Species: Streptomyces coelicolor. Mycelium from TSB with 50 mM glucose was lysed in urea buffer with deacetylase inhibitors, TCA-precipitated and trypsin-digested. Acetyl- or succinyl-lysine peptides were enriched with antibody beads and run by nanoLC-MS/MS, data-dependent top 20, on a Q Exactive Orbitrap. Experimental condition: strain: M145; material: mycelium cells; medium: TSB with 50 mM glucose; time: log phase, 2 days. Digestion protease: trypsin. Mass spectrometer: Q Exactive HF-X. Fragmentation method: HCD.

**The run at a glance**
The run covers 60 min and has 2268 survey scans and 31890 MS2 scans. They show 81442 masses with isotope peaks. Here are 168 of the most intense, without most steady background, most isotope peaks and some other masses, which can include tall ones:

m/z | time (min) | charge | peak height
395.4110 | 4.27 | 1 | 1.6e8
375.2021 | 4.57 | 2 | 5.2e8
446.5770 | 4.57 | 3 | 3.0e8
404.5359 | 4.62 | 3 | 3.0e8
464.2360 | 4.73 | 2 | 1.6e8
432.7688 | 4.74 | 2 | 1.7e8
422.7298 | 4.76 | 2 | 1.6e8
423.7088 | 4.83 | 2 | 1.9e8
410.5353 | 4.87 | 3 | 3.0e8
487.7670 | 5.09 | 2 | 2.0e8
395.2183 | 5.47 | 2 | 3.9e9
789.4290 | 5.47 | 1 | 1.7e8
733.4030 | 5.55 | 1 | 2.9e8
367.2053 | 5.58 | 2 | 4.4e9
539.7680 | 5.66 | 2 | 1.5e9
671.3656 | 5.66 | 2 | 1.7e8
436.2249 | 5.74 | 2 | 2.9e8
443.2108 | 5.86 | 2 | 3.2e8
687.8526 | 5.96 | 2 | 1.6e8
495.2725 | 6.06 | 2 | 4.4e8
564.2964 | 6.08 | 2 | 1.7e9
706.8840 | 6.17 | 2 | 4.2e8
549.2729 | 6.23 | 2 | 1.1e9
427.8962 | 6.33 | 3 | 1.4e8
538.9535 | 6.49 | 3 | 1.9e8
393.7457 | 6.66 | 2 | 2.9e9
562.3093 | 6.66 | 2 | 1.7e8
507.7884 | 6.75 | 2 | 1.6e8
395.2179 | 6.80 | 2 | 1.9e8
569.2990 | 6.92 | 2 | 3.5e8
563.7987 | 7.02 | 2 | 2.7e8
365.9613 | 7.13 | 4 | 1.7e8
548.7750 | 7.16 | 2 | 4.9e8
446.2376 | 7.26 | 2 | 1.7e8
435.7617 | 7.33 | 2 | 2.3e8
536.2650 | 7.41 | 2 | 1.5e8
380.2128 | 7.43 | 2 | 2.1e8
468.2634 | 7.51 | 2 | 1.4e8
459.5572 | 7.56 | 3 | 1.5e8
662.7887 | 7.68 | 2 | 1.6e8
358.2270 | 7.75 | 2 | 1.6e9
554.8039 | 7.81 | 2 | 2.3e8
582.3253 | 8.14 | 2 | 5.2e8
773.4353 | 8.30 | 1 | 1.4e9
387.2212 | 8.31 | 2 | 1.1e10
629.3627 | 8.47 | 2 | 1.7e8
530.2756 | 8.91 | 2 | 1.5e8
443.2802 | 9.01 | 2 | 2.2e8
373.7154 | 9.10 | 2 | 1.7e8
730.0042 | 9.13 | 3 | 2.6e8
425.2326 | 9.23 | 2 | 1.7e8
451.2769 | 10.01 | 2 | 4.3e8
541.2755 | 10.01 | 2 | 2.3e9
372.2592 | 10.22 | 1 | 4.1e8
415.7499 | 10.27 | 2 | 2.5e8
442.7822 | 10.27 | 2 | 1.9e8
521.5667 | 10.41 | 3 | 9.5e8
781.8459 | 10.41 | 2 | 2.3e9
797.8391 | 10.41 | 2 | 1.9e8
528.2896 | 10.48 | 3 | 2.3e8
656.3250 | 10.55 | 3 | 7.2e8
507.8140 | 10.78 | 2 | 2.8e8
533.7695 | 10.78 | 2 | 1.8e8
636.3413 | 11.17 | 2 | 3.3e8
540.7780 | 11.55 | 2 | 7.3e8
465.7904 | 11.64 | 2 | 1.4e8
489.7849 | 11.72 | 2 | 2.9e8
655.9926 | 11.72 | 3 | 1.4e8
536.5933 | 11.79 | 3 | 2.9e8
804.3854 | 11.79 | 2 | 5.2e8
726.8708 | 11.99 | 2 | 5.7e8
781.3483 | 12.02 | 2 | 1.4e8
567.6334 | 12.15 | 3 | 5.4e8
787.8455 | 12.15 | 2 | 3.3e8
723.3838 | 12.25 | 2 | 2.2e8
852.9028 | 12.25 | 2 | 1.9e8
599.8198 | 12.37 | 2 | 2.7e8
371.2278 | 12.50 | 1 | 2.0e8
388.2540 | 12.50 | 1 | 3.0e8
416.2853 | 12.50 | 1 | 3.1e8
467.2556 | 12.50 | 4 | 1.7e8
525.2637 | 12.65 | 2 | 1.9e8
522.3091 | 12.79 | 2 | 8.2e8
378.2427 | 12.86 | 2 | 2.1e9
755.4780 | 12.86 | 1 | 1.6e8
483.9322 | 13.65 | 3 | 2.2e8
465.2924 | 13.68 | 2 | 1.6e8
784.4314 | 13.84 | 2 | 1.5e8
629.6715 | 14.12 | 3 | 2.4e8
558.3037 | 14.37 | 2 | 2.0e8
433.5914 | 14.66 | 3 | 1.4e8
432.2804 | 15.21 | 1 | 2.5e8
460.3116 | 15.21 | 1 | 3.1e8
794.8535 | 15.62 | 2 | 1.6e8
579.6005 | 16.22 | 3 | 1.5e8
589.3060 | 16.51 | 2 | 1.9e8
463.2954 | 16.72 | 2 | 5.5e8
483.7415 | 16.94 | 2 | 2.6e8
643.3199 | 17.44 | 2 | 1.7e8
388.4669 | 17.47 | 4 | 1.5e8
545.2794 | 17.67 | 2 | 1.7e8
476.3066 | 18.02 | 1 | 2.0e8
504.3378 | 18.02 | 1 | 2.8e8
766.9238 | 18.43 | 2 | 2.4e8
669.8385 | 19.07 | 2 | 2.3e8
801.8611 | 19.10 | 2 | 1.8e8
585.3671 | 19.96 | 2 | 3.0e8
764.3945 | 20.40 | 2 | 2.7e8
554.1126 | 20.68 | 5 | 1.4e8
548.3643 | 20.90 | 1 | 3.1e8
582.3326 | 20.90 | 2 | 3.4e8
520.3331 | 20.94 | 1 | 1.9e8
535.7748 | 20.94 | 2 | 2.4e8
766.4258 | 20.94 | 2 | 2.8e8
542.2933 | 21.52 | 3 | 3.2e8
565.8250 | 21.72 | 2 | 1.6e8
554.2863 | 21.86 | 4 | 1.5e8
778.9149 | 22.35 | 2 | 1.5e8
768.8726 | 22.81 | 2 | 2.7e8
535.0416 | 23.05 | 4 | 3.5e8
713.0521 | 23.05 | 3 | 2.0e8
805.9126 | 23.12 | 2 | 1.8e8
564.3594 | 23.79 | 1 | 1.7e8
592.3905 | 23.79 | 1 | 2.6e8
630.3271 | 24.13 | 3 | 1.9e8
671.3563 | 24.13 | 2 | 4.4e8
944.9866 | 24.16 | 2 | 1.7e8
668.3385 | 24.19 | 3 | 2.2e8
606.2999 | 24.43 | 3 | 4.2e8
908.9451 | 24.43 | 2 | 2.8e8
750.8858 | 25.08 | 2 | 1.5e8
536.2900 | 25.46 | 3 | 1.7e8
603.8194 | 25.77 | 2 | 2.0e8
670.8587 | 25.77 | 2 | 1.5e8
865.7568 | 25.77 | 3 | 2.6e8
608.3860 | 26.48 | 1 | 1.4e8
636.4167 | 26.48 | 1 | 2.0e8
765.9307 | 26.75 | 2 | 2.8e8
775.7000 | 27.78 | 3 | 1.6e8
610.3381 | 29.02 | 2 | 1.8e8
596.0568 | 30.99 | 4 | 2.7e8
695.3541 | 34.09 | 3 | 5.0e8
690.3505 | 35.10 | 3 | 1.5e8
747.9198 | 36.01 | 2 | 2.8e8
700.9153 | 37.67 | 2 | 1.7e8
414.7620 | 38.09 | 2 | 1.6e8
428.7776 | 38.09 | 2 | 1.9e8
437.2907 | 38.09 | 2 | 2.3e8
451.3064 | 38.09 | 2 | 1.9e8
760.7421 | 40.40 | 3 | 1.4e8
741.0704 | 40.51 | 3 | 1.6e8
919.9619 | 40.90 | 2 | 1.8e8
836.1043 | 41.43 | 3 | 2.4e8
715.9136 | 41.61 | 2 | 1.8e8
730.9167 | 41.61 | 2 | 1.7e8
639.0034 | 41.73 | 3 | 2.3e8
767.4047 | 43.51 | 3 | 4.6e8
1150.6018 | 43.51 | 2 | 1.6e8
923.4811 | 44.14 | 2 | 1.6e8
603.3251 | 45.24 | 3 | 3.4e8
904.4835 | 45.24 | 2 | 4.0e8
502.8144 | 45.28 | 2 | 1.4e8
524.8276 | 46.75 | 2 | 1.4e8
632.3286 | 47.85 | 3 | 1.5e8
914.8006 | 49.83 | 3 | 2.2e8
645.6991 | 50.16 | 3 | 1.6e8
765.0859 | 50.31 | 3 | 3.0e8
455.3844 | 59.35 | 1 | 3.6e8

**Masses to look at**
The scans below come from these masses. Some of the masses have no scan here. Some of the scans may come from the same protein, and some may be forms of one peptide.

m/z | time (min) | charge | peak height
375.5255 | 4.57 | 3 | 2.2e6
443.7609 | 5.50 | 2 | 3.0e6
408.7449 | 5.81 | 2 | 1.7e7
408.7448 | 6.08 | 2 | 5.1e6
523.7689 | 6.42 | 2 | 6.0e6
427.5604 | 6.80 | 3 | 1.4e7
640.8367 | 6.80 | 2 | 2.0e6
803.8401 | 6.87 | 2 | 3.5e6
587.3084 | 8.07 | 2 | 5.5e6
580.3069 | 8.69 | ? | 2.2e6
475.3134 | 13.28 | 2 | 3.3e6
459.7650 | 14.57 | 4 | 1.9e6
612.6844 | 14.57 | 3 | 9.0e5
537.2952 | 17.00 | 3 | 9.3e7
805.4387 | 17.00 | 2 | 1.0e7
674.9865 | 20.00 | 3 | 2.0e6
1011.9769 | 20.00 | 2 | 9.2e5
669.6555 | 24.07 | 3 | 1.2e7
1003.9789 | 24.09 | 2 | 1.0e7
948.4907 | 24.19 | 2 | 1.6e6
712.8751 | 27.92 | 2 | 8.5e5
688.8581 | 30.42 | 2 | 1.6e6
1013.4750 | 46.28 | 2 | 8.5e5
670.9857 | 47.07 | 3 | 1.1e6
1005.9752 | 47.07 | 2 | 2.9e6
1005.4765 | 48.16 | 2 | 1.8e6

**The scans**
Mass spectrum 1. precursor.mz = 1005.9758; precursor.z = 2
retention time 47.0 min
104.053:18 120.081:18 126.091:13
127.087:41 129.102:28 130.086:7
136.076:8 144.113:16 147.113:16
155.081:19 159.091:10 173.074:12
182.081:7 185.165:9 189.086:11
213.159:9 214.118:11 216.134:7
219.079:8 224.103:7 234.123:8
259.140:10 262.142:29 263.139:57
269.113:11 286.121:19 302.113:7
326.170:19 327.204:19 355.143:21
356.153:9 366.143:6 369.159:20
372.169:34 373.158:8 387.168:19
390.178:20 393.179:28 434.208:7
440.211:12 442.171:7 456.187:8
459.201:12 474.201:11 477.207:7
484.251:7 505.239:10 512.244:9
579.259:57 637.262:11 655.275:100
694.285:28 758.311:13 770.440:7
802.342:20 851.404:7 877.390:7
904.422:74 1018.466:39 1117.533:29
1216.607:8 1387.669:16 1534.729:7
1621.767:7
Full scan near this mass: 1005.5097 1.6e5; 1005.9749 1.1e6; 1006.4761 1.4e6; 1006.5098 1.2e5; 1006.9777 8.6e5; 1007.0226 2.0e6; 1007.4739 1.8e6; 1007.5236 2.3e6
Proposed sequence: MSK(carb)SFGNVVNPLDWMDK (0.90)
Protein: Valine--tRNA ligase (valS, O06851)
Ion assignments: y1 (147.113); y2 (262.142); y3 (393.179); y4 (579.259); y5 (694.285); y7 (904.422); y8 (1018.466); y9 (1117.533); y10 (1216.607); y12 (1387.669); y13 (1534.729); y14 (1621.767); b2 (219.079); b3 (390.178); b4 (477.207); y1-H2O (129.102); y1-NH3 (130.086); b3-H2O (372.169); b3-NH3 (373.158); b4-H2O (459.201); b8-NH3 (877.390); internal NV (214.118); internal SK(carb) (259.140); internal DW (302.113); internal PLD (326.170); internal NPLD (440.211); internal PLDWMD (758.311); immonium M (104.053); immonium F (120.081); immonium W (159.091)

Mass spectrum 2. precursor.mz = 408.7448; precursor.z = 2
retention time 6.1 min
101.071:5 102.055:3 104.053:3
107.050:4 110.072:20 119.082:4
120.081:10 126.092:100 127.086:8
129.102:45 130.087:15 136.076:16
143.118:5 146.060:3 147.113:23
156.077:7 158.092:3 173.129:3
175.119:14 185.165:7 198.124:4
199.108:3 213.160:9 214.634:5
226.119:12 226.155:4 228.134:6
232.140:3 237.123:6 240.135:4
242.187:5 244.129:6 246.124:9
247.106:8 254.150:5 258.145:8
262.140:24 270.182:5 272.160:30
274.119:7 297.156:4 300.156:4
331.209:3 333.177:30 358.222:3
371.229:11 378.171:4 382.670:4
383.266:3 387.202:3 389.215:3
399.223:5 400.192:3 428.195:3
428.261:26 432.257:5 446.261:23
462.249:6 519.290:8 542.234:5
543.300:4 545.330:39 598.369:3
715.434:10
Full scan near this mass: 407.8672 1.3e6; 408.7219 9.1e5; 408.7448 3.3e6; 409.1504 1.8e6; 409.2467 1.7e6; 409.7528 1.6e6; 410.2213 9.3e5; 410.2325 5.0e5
Proposed sequence: VK(ac)TLADK (0.98)
Protein: Serine hydroxymethyltransferase (glyA, O86565)
Ion assignments: y1 (147.113); y2 (262.140); y3 (333.177); y4 (446.261); b2 (270.182); b3 (371.229); y1-H2O (129.102); y1-NH3 (130.087); y2-H2O (244.129); a2 (242.187); internal LAD (300.156); immonium K(ac)-NH3 (126.092); immonium K(ac) (143.118)

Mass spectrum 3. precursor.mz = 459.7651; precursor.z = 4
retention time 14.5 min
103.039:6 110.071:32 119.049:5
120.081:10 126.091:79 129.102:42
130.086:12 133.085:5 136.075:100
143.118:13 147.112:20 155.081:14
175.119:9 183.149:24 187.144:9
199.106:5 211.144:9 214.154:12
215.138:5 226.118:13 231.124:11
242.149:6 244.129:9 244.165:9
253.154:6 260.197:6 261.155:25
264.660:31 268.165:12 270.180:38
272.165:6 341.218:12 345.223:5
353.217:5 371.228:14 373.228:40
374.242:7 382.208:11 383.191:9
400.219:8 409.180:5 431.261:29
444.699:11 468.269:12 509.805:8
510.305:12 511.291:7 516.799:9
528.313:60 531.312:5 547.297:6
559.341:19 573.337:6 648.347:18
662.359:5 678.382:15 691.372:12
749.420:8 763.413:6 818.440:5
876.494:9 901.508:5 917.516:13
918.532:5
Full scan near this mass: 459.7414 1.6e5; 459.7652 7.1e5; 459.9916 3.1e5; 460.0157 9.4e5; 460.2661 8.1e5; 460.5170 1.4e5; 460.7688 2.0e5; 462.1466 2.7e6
Against scan 2, the neutral mass is about 1019.56 Da heavier. Shared peaks include that scan's b2, b3 and y1.
Proposed sequence: VK(ac)TLADKHPLYPGLNK (0.99)
Protein: Serine hydroxymethyltransferase (glyA, O86565)
Ion assignments: y1 (147.112); y2 (261.155); y3 (374.242); y4 (431.261); y5 (528.313); y5^2+ (264.660); y6 (691.372); y8 (901.508); b2 (270.180); b3 (371.228); b8^2+ (468.269); b9^2+ (516.799); b10^2+ (573.337); y1-H2O (129.102); y1-NH3 (130.086); y2-NH3 (244.129); y5-NH3 (511.291); b2-NH3 (253.154); b3-H2O (353.217); b8-H2O (917.516); internal PG (155.081); internal PL-CO (183.149); internal TL-CO (187.144); internal PL (211.144); internal TL (215.138); internal PGL (268.165); internal PGLN (382.208); immonium H (110.071); immonium K(ac)-NH3 (126.091); immonium Y (136.075); immonium K(ac) (143.118)

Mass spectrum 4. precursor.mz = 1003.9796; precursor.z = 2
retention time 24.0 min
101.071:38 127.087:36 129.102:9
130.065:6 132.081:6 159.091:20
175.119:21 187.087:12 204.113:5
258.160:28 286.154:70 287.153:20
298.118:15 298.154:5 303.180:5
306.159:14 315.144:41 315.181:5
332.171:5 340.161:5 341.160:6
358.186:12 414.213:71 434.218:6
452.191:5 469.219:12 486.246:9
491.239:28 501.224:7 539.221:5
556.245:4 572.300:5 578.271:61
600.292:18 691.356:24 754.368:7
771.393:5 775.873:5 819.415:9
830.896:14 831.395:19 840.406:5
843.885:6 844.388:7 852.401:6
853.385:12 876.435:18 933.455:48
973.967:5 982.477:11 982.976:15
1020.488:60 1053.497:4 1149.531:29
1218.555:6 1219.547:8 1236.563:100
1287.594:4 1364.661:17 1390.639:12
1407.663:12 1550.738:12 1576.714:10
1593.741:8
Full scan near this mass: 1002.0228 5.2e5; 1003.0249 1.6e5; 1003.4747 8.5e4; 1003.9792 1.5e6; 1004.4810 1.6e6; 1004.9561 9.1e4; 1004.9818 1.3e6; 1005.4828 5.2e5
Proposed sequence: VWQWK(carb)SESGGQISGQMR (0.90)
Protein: Valine--tRNA ligase (valS, O06851)
Ion assignments: y1 (175.119); y2 (306.159); y3 (434.218); y4 (491.239); y5 (578.271); y6 (691.356); y7 (819.415); y8 (876.435); y9 (933.455); y10 (1020.488); y11 (1149.531); y12 (1236.563); y13 (1407.663); y14 (1593.741); b2 (286.154); b3 (414.213); b4 (600.292); b5 (771.393); y12-H2O (1218.555); y13-NH3 (1390.639); y14-NH3 (1576.714); y15-H2O^2+ (852.401); b5-NH3 (754.368); a2 (258.160); a4 (572.300); internal WQ (315.144); internal WK(carb) (358.186); internal QWK(carb) (486.246); internal WQW (501.224); immonium Q (101.071); immonium W (159.091); y12-H2O iso1 (1219.547)

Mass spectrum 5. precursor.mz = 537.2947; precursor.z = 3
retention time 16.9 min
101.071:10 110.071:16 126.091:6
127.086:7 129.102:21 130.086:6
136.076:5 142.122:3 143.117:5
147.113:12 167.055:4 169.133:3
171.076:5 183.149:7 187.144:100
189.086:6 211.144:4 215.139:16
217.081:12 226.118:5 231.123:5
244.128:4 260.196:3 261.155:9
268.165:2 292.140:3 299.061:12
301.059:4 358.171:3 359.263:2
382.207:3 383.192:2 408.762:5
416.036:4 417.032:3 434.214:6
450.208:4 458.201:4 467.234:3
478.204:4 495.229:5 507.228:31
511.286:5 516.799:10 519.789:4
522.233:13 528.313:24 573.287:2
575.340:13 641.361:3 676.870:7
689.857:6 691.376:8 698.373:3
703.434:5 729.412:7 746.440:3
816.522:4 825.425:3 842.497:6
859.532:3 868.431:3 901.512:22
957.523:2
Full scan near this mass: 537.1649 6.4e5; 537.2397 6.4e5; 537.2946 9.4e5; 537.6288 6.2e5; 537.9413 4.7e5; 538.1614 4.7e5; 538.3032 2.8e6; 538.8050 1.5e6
Proposed sequence: TLADK(ac)HPLYPGLNK at M+1 (0.90)
Protein: Serine hydroxymethyltransferase (glyA, O86565)
Ion assignments: y1 (147.113); y2 (261.155); y5 (528.313); y6 (691.376); y8 (901.512); y9^2+ (519.789); b2 (215.139); y1-H2O (129.102); y1-NH3 (130.086); y2-NH3 (244.128); y5-NH3 (511.286); b3-H2O (268.165); b4-H2O (383.192); a2 (187.144); internal PL-CO (183.149); internal PL (211.144); internal PGLN (382.207); internal PLYPGL (641.361); immonium H (110.071); immonium K(ac)-NH3 (126.091); immonium Y (136.076); immonium K(ac) (143.117)

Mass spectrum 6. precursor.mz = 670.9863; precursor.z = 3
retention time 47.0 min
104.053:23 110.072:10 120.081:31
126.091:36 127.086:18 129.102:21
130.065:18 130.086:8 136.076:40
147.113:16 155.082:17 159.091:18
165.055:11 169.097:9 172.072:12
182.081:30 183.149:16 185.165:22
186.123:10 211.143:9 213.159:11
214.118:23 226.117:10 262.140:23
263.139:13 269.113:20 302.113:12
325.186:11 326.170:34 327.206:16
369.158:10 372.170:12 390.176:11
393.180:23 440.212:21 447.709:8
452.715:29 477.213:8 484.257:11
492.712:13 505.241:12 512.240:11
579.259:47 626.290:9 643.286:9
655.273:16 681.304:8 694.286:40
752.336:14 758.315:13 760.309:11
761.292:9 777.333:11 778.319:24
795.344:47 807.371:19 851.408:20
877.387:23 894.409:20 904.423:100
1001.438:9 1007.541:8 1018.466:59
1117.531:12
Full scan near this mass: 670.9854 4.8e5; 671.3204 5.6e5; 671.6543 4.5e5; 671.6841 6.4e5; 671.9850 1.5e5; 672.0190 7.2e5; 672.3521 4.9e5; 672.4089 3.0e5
The same neutral mass as scan 1, in a different charge state and at about the same time. Recurring here: scan 1's y1, y2, y3, y4, y5, y7, y8 and y9.
Proposed sequence: MSK(carb)SFGNVVNPLDWMDK (0.75) / (carb)-MSKSFGNVVNPLDWMDK (0.10)
Protein: Valine--tRNA ligase (valS, O06851)
Ion assignments (first sequence): y1 (147.113); y2 (262.140); y3 (393.180); y4 (579.259); y5 (694.286); y6 (807.371); y7 (904.423); y7^2+ (452.715); y8 (1018.466); y9 (1117.531); b3 (390.176); b4 (477.213); b6 (681.304); b7 (795.344); b8 (894.409); b8^2+ (447.709); y1-H2O (129.102); y1-NH3 (130.086); y8-NH3 (1001.438); b3-H2O (372.170); b7-H2O (777.333); b7-NH3 (778.319); b8-NH3 (877.387); internal GN (172.072); internal PL-CO (183.149); internal NV-CO (186.123); internal PL (211.143); internal NV (214.118); internal DW (302.113); internal NPL (325.186); internal PLD (326.170); internal NPLD (440.212); internal PLDWM (643.286); internal PLDWMD (758.315); immonium M (104.053); immonium F (120.081); immonium W (159.091)

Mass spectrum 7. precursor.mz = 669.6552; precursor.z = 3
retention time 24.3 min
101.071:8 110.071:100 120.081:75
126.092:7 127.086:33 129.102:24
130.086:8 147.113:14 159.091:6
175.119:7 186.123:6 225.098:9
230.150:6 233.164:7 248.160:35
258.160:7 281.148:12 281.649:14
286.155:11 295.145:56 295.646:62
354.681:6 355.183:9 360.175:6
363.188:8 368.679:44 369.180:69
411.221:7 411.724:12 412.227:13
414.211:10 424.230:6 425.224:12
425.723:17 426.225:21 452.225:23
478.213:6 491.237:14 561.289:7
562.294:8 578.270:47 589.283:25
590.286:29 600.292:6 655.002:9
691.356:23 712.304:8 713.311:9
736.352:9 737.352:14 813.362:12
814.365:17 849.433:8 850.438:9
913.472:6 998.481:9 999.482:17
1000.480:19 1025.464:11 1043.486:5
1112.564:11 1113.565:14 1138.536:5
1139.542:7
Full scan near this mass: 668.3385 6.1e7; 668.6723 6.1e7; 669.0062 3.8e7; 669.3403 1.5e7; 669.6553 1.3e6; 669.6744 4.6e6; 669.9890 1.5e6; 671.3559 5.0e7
Proposed sequence: VWQWK(ac)SESGGQISGQMR at M+1 (0.80)
Protein: Valine--tRNA ligase (valS, O06851), if the peptide is right
Ion assignments: y1 (175.119); y4 (491.237); y5 (578.270); y6 (691.356); b2 (286.155); b3 (414.211); b4 (600.292); a2 (258.160); immonium Q (101.071); immonium K(ac)-NH3 (126.092); immonium W (159.091)

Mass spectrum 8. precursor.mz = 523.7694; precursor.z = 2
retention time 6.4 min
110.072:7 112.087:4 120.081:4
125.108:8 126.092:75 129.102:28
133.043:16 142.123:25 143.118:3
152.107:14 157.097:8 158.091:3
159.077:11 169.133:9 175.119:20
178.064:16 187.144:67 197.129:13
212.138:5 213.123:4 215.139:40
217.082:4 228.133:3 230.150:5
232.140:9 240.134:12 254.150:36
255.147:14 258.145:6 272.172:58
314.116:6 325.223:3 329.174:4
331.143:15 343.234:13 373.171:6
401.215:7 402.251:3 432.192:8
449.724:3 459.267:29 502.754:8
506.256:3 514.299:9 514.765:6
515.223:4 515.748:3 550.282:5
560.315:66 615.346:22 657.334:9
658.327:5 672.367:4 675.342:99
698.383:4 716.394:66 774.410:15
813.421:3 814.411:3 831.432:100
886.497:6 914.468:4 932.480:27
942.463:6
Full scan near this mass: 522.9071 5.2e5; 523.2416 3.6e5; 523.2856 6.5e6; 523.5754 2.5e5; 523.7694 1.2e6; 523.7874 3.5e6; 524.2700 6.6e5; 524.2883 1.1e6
Proposed sequence: C(cam)K(ac)TTIEPR (0.99)
Protein: Valine--tRNA ligase (valS, O06851)
Ion assignments: y1 (175.119); y2 (272.172); y3 (401.215); y4 (514.299); y5 (615.346); y6 (716.394); y7 (886.497); b2 (331.143); b3 (432.192); y1-NH3 (158.091); y2-NH3 (255.147); y6-H2O (698.383); b2-NH3 (314.116); b4-H2O (515.223); a1 (133.043); precursor-H2O^2+ (514.765); immonium R-NH3 (112.087); immonium K(ac)-NH3 (126.092); immonium K(ac) (143.118)

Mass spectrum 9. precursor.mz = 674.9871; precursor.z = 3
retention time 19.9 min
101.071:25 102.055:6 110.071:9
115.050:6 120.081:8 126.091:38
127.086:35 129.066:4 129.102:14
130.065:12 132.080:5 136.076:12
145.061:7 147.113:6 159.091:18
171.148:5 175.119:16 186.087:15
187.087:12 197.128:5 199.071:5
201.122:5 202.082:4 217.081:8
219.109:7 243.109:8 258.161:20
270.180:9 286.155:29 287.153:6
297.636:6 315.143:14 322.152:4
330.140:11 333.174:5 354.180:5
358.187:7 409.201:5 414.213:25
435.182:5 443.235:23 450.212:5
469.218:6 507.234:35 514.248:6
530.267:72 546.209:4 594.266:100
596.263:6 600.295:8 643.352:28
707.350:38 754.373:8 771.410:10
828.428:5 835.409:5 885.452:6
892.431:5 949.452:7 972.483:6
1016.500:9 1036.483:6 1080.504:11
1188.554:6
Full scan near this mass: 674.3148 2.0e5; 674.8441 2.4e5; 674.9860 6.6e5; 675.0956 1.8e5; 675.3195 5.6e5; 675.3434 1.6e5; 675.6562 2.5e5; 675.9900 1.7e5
Proposed sequence: VWQWK(ac)SESGGQISGQM(ox)R at M+1 (0.99)
Protein: Valine--tRNA ligase (valS, O06851)
Ion assignments: y1 (175.119); y2 (322.152); y3 (450.212); y4 (507.234); y5 (594.266); y5^2+ (297.636); y6 (707.350); y6^2+ (354.180); y7 (835.409); y8 (892.431); y9 (949.452); y10 (1036.483); b2 (286.155); b3 (414.213); b4 (600.295); y4-CH4SO (443.235); y5-CH4SO (530.267); y6-CH4SO (643.352); y7-CH4SO (771.410); y7-H2O^2+ (409.201); y8-CH4SO (828.428); y9-CH4SO (885.452); y10-CH4SO (972.483); y12-CH4SO (1188.554); a2 (258.161); internal SGG (202.082); internal GGQ (243.109); internal SGGQ (330.140); immonium Q (101.071); immonium E (102.055); immonium K(ac)-NH3 (126.091); immonium W (159.091)

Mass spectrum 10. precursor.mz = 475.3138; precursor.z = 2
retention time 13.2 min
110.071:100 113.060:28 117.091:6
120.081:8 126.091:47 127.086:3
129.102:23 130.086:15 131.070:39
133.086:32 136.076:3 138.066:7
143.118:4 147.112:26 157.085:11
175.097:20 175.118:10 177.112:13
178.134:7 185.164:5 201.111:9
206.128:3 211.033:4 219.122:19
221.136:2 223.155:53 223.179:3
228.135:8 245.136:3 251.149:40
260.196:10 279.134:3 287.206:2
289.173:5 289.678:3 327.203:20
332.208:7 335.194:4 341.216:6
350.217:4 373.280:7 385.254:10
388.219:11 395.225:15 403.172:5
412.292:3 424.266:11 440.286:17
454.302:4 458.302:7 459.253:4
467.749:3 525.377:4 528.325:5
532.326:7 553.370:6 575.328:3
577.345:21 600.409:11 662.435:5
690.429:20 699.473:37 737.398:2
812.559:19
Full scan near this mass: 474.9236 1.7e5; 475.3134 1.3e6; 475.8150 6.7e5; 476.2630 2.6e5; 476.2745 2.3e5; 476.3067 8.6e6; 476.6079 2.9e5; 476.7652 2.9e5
Proposed sequence: HLVGK(ac)LIK (0.99)
Protein: Valine--tRNA ligase (valS, O06851)
Ion assignments: y1 (147.112); y2 (260.196); y3 (373.280); y5 (600.409); y6 (699.473); y7 (812.559); b2 (251.149); b3 (350.217); b5 (577.345); b5^2+ (289.173); b6 (690.429); y1-H2O (129.102); y1-NH3 (130.086); y4-H2O (525.377); b3-H2O (332.208); a2 (223.155); a6 (662.435); internal GK(ac) (228.135); internal VGK(ac) (327.203); internal GK(ac)L (341.216); internal LVGK(ac) (440.286); internal GK(ac)LI (454.302); immonium H (110.071); immonium K(ac)-NH3 (126.091); immonium K(ac) (143.118)

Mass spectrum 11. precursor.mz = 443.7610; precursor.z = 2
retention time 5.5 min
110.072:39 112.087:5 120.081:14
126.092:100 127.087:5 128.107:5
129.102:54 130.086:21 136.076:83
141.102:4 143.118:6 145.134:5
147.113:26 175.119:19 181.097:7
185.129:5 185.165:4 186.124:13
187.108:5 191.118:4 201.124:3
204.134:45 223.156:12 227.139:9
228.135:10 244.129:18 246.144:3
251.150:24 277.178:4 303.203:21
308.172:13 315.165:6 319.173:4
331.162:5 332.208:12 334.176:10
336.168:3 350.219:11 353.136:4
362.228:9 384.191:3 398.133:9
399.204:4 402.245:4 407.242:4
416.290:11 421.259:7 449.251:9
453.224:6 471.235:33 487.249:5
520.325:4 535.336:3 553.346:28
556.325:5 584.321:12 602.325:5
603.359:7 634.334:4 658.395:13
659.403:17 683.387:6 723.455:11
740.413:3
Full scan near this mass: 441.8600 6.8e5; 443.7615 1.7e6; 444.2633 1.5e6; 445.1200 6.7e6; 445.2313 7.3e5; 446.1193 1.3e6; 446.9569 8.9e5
Proposed sequence: YK(ac)HLVGK (0.99)
Protein: Valine--tRNA ligase (valS, O06851)
Ion assignments: y1 (147.113); y2 (204.134); y3 (303.203); y4 (416.290); y5 (553.346); y5^2+ (277.178); y6 (723.455); y6^2+ (362.228); b2 (334.176); b3 (471.235); b4 (584.321); b5 (683.387); b6 (740.413); y1-H2O (129.102); y1-NH3 (130.086); y2-H2O (186.124); y2-NH3 (187.108); b3-H2O (453.224); a4 (556.325); internal HL-CO (223.156); internal HL (251.150); internal K(ac)H (308.172); internal HLV (350.219); internal HLVG (407.242); internal K(ac)HL (421.259); internal K(ac)HLV (520.325); immonium H (110.072); immonium K(ac)-NH3 (126.092); immonium Y (136.076); immonium K(ac) (143.118)

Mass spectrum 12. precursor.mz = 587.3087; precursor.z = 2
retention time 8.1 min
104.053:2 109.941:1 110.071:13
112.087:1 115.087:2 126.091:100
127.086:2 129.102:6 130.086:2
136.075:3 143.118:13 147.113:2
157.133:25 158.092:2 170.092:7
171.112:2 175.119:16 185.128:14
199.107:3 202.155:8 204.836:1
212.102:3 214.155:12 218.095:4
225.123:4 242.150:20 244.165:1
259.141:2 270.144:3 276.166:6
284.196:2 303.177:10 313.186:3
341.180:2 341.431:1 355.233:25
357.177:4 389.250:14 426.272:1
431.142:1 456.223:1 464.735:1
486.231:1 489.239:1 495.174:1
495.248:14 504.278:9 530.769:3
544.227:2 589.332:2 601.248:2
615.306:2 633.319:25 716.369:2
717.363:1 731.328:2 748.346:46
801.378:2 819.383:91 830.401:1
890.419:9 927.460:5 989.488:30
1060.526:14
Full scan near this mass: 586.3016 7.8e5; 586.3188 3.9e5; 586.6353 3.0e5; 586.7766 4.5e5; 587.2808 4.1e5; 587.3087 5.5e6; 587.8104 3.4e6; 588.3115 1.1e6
Proposed sequence: LAK(ac)ADEDITR (0.99)
Protein: Valine--tRNA ligase (valS, O06851)
Ion assignments: y1 (175.119); y2 (276.166); y3 (389.250); y4 (504.278); y5 (633.319); y6 (748.346); y7 (819.383); y8 (989.488); y8^2+ (495.248); y9 (1060.526); y9^2+ (530.769); b2 (185.128); b3 (355.233); b4 (426.272); y1-NH3 (158.092); y2-NH3 (259.141); y5-H2O (615.306); y7-H2O (801.378); a2 (157.133); internal AK(ac)-CO (214.155); internal AK(ac) (242.150); internal AK(ac)A (313.186); internal K(ac)AD (357.177); internal ADED (431.142); immonium R-NH3 (112.087); immonium K(ac)-NH3 (126.091); immonium K(ac) (143.118)

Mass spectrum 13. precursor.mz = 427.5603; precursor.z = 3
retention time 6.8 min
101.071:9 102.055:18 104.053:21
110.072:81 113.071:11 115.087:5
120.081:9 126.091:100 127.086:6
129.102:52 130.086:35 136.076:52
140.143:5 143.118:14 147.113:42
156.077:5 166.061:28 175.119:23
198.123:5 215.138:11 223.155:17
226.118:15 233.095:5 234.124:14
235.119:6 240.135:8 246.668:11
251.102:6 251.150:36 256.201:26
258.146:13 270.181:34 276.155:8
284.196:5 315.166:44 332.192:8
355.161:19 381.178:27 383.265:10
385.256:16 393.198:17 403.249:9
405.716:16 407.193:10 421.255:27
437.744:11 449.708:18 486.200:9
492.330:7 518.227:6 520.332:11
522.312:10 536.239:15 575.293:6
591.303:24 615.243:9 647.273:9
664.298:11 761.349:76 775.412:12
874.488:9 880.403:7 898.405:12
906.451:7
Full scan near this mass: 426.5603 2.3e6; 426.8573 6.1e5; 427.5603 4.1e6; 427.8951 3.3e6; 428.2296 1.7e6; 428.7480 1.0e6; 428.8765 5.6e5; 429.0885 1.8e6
Proposed sequence: VK(ac)IHPQEMEK (0.99)
Protein: Valine--tRNA ligase (valS, O06851)
Ion assignments: y1 (147.113); y2 (276.155); y3 (407.193); y4 (536.239); y5 (664.298); y6 (761.349); y6^2+ (381.178); y7 (898.405); y7^2+ (449.708); y9^2+ (591.303); b2 (270.181); b3 (383.265); b7^2+ (437.744); y1-H2O (129.102); y1-NH3 (130.086); y2-H2O (258.146); y4-H2O (518.227); y5-NH3 (647.273); y7-H2O (880.403); internal PQ-CO (198.123); internal IH-CO (223.155); internal PQ (226.118); internal HP (235.119); internal IH (251.150); internal K(ac)I-CO (256.201); internal K(ac)I (284.196); internal PQE (355.161); internal K(ac)IH (421.255); internal PQEM (486.200); internal PQEME (615.243); immonium Q (101.071); immonium E (102.055); immonium M (104.053); immonium H (110.072); immonium K(ac)-NH3 (126.091); immonium K(ac) (143.118)

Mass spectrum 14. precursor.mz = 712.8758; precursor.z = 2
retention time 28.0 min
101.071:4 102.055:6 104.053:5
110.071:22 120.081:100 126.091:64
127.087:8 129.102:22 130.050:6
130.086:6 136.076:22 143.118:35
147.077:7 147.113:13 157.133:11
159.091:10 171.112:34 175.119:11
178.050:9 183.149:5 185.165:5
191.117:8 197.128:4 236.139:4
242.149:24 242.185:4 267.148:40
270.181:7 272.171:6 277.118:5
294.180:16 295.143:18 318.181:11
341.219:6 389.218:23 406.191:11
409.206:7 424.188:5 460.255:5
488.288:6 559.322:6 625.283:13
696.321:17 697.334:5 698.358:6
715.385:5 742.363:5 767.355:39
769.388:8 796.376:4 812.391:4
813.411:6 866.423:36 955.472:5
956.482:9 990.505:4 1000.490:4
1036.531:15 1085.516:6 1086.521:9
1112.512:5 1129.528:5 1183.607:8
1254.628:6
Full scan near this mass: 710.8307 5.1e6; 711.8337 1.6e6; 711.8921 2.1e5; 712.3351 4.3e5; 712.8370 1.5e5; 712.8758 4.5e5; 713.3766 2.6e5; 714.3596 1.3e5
Proposed sequence: AVAFK(ac)VAASEDFK (0.99)
Protein: Serine hydroxymethyltransferase (glyA, O86565)
Ion assignments: y1 (147.113); y2 (294.180); y3 (409.206); y5 (625.283); y6 (696.321); y7 (767.355); y8 (866.423); y9 (1036.531); y10 (1183.607); y11 (1254.628); b2 (171.112); b3 (242.149); b4 (389.218); b5 (559.322); y1-H2O (129.102); y1-NH3 (130.086); a2 (143.118); internal K(ac)V-CO (242.185); internal K(ac)V (270.181); internal FK(ac) (318.181); internal K(ac)VA (341.219); internal VAFK(ac) (488.288); immonium E (102.055); immonium F (120.081); immonium K(ac)-NH3 (126.091)

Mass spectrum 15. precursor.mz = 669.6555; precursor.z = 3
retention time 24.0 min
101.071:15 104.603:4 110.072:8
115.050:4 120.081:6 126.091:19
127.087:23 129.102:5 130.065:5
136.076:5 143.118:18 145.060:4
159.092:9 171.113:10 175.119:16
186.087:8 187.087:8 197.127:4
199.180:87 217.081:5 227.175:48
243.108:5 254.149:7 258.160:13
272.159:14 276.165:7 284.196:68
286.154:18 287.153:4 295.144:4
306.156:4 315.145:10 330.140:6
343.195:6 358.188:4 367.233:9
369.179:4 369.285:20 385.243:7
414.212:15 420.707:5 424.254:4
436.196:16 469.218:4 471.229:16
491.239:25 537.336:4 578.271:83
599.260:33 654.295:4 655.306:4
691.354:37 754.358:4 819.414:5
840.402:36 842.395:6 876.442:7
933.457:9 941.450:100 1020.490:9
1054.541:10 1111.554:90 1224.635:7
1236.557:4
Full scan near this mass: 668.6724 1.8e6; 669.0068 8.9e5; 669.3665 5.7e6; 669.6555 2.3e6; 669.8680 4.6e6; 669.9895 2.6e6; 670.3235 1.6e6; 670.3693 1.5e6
Proposed sequence: VWQWK(ac)SESGGQISGQMR at M+1 (0.99)
Protein: Valine--tRNA ligase (valS, O06851)
Ion assignments: y1 (175.119); y2 (306.156); y4 (491.239); y5 (578.271); y6 (691.354); y7 (819.414); y8 (876.442); y9 (933.457); y10 (1020.490); y12 (1236.557); b2 (286.154); b3 (414.212); b6-NH3 (840.402); b6-NH3^2+ (420.707); b15-NH3^2+ (842.395); a2 (258.160); internal GGQ (243.108); internal SGGQ (330.140); immonium Q (101.071); immonium K(ac)-NH3 (126.091); immonium K(ac) (143.118); immonium W (159.092)

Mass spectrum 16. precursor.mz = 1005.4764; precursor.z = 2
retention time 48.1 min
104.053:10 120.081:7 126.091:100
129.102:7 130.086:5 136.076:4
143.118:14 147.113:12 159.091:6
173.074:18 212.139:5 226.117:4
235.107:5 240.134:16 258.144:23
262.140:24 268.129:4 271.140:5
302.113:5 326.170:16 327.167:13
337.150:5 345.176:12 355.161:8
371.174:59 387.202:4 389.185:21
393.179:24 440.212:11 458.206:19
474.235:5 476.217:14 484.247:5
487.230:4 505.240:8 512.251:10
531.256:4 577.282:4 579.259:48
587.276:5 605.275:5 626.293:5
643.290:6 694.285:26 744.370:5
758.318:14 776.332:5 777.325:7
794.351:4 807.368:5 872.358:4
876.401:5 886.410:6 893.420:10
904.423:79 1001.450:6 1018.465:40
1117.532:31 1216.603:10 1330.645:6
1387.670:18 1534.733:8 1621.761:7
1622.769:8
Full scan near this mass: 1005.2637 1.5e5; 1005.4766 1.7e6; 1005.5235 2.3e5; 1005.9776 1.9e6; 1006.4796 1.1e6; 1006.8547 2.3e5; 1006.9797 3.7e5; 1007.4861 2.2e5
Against scan 1, this peptide measures about 1.00 Da lighter. Recurring here: scan 1's y5, y7, y8, y9, y10, y12, y13 and y14. Moved by the same mass: that scan's b3 to 389.185, b4 to 476.217.
Proposed sequence: MSK(ac)SFGNVVNPLDWMDK (0.99)
Protein: Valine--tRNA ligase (valS, O06851)
Ion assignments: y1 (147.113); y2 (262.140); y3 (393.179); y4 (579.259); y5 (694.285); y6 (807.368); y7 (904.423); y8 (1018.465); y9 (1117.532); y10 (1216.603); y11 (1330.645); y12 (1387.670); y13 (1534.733); y14 (1621.761); b3 (389.185); b4 (476.217); b7 (794.351); b8 (893.420); y1-H2O (129.102); y1-NH3 (130.086); y7-H2O (886.410); b3-H2O (371.174); b4-H2O (458.206); b5-H2O (605.275); b7-H2O (776.332); b7-NH3 (777.325); internal SF (235.107); internal SK(ac)-H2O (240.134); internal SK(ac) (258.144); internal GNV (271.140); internal DW (302.113); internal PLD (326.170); internal SK(ac)S-H2O (327.167); internal SK(ac)S (345.176); internal NPLD (440.212); internal PLDW (512.251); internal PLDWM (643.290); internal PLDWMD (758.318); immonium M (104.053); immonium F (120.081); immonium K(ac)-NH3 (126.091); immonium K(ac) (143.118); immonium W (159.091); y14 iso1 (1622.769)

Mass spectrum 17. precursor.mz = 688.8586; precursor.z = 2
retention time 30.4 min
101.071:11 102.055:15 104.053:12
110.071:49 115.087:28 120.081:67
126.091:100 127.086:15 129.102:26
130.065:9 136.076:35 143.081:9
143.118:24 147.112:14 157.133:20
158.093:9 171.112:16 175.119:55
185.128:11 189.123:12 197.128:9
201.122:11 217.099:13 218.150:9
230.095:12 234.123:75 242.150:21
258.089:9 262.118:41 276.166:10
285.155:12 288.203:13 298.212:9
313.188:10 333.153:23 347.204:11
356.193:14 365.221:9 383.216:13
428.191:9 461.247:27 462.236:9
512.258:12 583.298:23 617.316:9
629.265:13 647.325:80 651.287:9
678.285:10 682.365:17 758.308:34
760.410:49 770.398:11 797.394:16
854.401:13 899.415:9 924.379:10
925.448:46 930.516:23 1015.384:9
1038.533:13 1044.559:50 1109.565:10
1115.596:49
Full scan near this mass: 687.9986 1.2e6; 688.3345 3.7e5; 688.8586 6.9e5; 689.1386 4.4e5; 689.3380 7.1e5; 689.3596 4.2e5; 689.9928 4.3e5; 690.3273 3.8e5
Proposed sequence: NFANK(ac)IWNATR (0.99)
Protein: Valine--tRNA ligase (valS, O06851)
Ion assignments: y1 (175.119); y2 (276.166); y3 (347.204); y4 (461.247); y5 (647.325); y6 (760.410); y7 (930.516); y8 (1044.559); y9 (1115.596); b2 (262.118); b3 (333.153); y1-NH3 (158.093); a2 (234.123); internal NK(ac) (285.155); internal ANK(ac) (356.193); immonium F (120.081); immonium K(ac)-NH3 (126.091); immonium K(ac) (143.118)

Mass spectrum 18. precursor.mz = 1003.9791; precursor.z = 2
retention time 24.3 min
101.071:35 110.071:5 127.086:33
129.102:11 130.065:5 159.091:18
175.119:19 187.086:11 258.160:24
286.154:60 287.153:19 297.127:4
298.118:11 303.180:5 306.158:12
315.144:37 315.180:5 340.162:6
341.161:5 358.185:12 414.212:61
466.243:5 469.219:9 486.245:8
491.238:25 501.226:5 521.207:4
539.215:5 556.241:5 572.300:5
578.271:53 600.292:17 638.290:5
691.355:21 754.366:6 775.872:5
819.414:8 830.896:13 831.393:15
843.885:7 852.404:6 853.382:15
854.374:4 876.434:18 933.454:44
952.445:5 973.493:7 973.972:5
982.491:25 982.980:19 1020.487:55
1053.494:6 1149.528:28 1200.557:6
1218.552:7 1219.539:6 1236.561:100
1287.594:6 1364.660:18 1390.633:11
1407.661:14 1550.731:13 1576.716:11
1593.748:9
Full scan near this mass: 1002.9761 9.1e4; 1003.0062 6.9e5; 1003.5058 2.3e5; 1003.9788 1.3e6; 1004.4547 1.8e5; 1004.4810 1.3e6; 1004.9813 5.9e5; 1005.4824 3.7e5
The same precursor as scan 4 and at about the same time. Recurring here: scan 4's y7, y8, y9, y10, y11, y12, y13 and y14.
Proposed sequence: VWQWK(carb)SESGGQISGQMR (0.90)
Protein: Valine--tRNA ligase (valS, O06851)
Ion assignments: y1 (175.119); y2 (306.158); y4 (491.238); y5 (578.271); y6 (691.355); y7 (819.414); y8 (876.434); y9 (933.454); y10 (1020.487); y11 (1149.528); y12 (1236.561); y13 (1407.661); y14 (1593.748); b2 (286.154); b3 (414.212); b4 (600.292); y12-H2O (1218.552); y12-NH3 (1219.539); y13-NH3 (1390.633); y14-NH3 (1576.716); y15-H2O^2+ (852.404); b5-NH3 (754.366); a2 (258.160); a4 (572.300); internal WQ (315.144); internal WK(carb) (358.185); internal QWK(carb) (486.245); internal WQW (501.226); immonium Q (101.071); immonium W (159.091)

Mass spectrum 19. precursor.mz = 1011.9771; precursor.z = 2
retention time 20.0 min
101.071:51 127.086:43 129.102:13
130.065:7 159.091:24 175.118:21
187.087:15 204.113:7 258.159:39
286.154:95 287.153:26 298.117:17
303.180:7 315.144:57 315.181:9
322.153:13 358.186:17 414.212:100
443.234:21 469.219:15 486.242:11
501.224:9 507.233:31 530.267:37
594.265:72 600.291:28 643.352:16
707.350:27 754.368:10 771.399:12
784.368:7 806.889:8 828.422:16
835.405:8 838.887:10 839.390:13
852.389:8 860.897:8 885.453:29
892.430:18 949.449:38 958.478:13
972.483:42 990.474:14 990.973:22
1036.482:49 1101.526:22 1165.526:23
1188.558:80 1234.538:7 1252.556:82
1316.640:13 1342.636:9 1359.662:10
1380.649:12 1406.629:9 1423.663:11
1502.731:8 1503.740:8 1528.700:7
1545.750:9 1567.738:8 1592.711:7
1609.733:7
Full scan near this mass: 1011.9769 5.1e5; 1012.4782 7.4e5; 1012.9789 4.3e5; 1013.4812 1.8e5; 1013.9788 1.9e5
Relative to scan 4, the neutral mass is about 15.99 Da heavier. Shared peaks include that scan's b2, b3, b4, b5 and y1. Shifted by that mass: that scan's y2 to 322.153, y4 to 507.233, y5 to 594.265, y6 to 707.350, y7 to 835.405.
Proposed sequence: VWQWK(carb)SESGGQISGQM(ox)R (0.90)
Protein: Valine--tRNA ligase (valS, O06851)
Ion assignments: y1 (175.118); y2 (322.153); y4 (507.233); y5 (594.265); y6 (707.350); y7 (835.405); y8 (892.430); y9 (949.449); y10 (1036.482); y11 (1165.526); y12 (1252.556); y13 (1423.663); y14 (1609.733); b2 (286.154); b3 (414.212); b4 (600.291); b5 (771.399); y4-CH4SO (443.234); y5-CH4SO (530.267); y6-CH4SO (643.352); y9-CH4SO (885.453); y10-CH4SO (972.483); y11-CH4SO (1101.526); y12-CH4SO (1188.558); y12-H2O (1234.538); y13-CH4SO (1359.662); y13-NH3 (1406.629); y14-NH3 (1592.711); b5-NH3 (754.368); a2 (258.159); internal WQ (315.144); internal WK(carb) (358.186); internal QWK(carb) (486.242); internal WQW (501.224); immonium Q (101.071); immonium W (159.091)

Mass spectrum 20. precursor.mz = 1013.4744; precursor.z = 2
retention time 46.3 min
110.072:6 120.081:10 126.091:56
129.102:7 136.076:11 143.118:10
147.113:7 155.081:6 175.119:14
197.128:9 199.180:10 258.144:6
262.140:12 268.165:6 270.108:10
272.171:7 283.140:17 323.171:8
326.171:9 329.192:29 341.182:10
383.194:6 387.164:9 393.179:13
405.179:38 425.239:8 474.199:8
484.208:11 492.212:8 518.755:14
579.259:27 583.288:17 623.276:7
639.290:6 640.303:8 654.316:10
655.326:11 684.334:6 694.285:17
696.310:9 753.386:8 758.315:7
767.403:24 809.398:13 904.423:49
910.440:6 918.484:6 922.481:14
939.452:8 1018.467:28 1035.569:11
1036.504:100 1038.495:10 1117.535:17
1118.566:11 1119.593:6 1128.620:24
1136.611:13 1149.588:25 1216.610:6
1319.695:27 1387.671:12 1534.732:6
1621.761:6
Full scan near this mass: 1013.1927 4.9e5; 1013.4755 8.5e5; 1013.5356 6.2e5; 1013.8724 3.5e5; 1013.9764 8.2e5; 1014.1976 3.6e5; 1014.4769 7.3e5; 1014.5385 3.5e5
Relative to scan 16, this peptide measures about 16.00 Da heavier. The peaks in common include that scan's y5, y7, y8, y9, y10, y12, y13 and y14. Moved by the same mass: scan 16's b3 to 405.179, b4 to 492.212.
Proposed sequence: M(ox)SK(ac)SFGNVVNPLDWMDK (0.99)
Protein: Valine--tRNA ligase (valS, O06851)
Ion assignments: y1 (147.113); y2 (262.140); y3 (393.179); y4 (579.259); y5 (694.285); y7 (904.423); y8 (1018.467); y9 (1117.535); y10 (1216.610); y12 (1387.671); y13 (1534.732); y14 (1621.761); b3 (405.179); b4 (492.212); b6 (696.310); y1-H2O (129.102); b3-CH4SO (341.182); b3-H2O (387.164); b4-H2O (474.199); internal PLD (326.171); internal PLDWMD (758.315); immonium F (120.081); immonium K(ac)-NH3 (126.091); immonium K(ac) (143.118)

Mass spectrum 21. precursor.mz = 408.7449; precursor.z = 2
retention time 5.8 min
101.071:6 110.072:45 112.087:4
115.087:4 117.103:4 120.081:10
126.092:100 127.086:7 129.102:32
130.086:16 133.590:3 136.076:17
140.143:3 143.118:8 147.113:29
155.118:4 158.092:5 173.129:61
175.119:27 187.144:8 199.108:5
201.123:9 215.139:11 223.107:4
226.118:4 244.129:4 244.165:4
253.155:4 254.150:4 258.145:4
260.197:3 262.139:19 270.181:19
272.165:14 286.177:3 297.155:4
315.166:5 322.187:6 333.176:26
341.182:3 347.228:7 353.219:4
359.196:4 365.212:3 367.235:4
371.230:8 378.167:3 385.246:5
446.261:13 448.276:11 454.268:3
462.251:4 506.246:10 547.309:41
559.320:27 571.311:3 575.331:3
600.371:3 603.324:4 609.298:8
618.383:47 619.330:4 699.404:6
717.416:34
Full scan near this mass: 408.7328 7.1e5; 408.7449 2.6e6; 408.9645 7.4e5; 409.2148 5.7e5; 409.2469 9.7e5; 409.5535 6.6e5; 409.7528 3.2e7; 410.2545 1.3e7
The same precursor as scan 2 and at about the same time. Shared peaks include scan 2's b2, b3, y1, y2, y3 and y4.
Proposed sequence: VK(ac)TLADK (0.99)
Protein: Serine hydroxymethyltransferase (glyA, O86565)
Ion assignments: y1 (147.113); y2 (262.139); y3 (333.176); y4 (446.261); y5 (547.309); y6 (717.416); b2 (270.181); b3 (371.230); y1-H2O (129.102); y1-NH3 (130.086); y2-H2O (244.129); y3-H2O (315.166); y6-H2O (699.404); b2-NH3 (253.155); b3-H2O (353.219); internal TLA (286.177); internal K(ac)TL-H2O (367.235); internal K(ac)TL (385.246); immonium K(ac)-NH3 (126.092); immonium K(ac) (143.118)

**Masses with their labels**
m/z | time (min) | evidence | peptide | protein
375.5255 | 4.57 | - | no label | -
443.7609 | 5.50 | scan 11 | YK(ac)HLVGK | valS
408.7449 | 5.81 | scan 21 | VK(ac)TLADK | glyA
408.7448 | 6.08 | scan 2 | VK(ac)TLADK | glyA
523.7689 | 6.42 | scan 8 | C(cam)K(ac)TTIEPR | valS
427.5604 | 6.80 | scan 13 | VK(ac)IHPQEMEK | valS
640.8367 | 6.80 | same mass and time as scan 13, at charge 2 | VK(ac)IHPQEMEK | valS
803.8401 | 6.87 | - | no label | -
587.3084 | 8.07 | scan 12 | LAK(ac)ADEDITR | valS
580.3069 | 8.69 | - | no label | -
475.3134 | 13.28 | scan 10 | HLVGK(ac)LIK | valS
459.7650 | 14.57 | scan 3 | VK(ac)TLADKHPLYPGLNK | glyA
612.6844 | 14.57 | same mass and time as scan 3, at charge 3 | VK(ac)TLADKHPLYPGLNK | glyA
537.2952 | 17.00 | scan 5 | TLADK(ac)HPLYPGLNK at M+1 | glyA
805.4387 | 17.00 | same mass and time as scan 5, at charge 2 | TLADK(ac)HPLYPGLNK at M+1 | glyA
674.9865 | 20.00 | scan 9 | VWQWK(ac)SESGGQISGQM(ox)R at M+1 | valS
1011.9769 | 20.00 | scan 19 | VWQWK(carb)SESGGQISGQM(ox)R | valS
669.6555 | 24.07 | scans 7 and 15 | VWQWK(ac)SESGGQISGQMR at M+1 | valS
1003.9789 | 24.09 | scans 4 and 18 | VWQWK(carb)SESGGQISGQMR | valS
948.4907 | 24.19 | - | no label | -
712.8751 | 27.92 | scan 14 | AVAFK(ac)VAASEDFK | glyA
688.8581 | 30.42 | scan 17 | NFANK(ac)IWNATR | valS
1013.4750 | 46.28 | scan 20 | M(ox)SK(ac)SFGNVVNPLDWMDK | valS
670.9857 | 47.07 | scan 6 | MSK(carb)SFGNVVNPLDWMDK (site uncertain) | valS
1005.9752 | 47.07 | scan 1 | MSK(carb)SFGNVVNPLDWMDK | valS
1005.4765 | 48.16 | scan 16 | MSK(ac)SFGNVVNPLDWMDK | valS

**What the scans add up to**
- Scans 1, 4, 6, 8, 9, 10, 11, 12, 13, 15, 16, 17, 18, 19 and 20: 8 peptides of Valine--tRNA ligase (valS, O06851). These scans cover residues 128-144, 248-257, 358-365, 390-399, 532-548, 580-590 and 854-863 of its 874 residues. Scan 7 may belong here too.
- Scans 2, 3, 5, 14 and 21: 4 peptides of Serine hydroxymethyltransferase (glyA, O86565). These scans cover residues 270-282 and 405-420 of its 420 residues.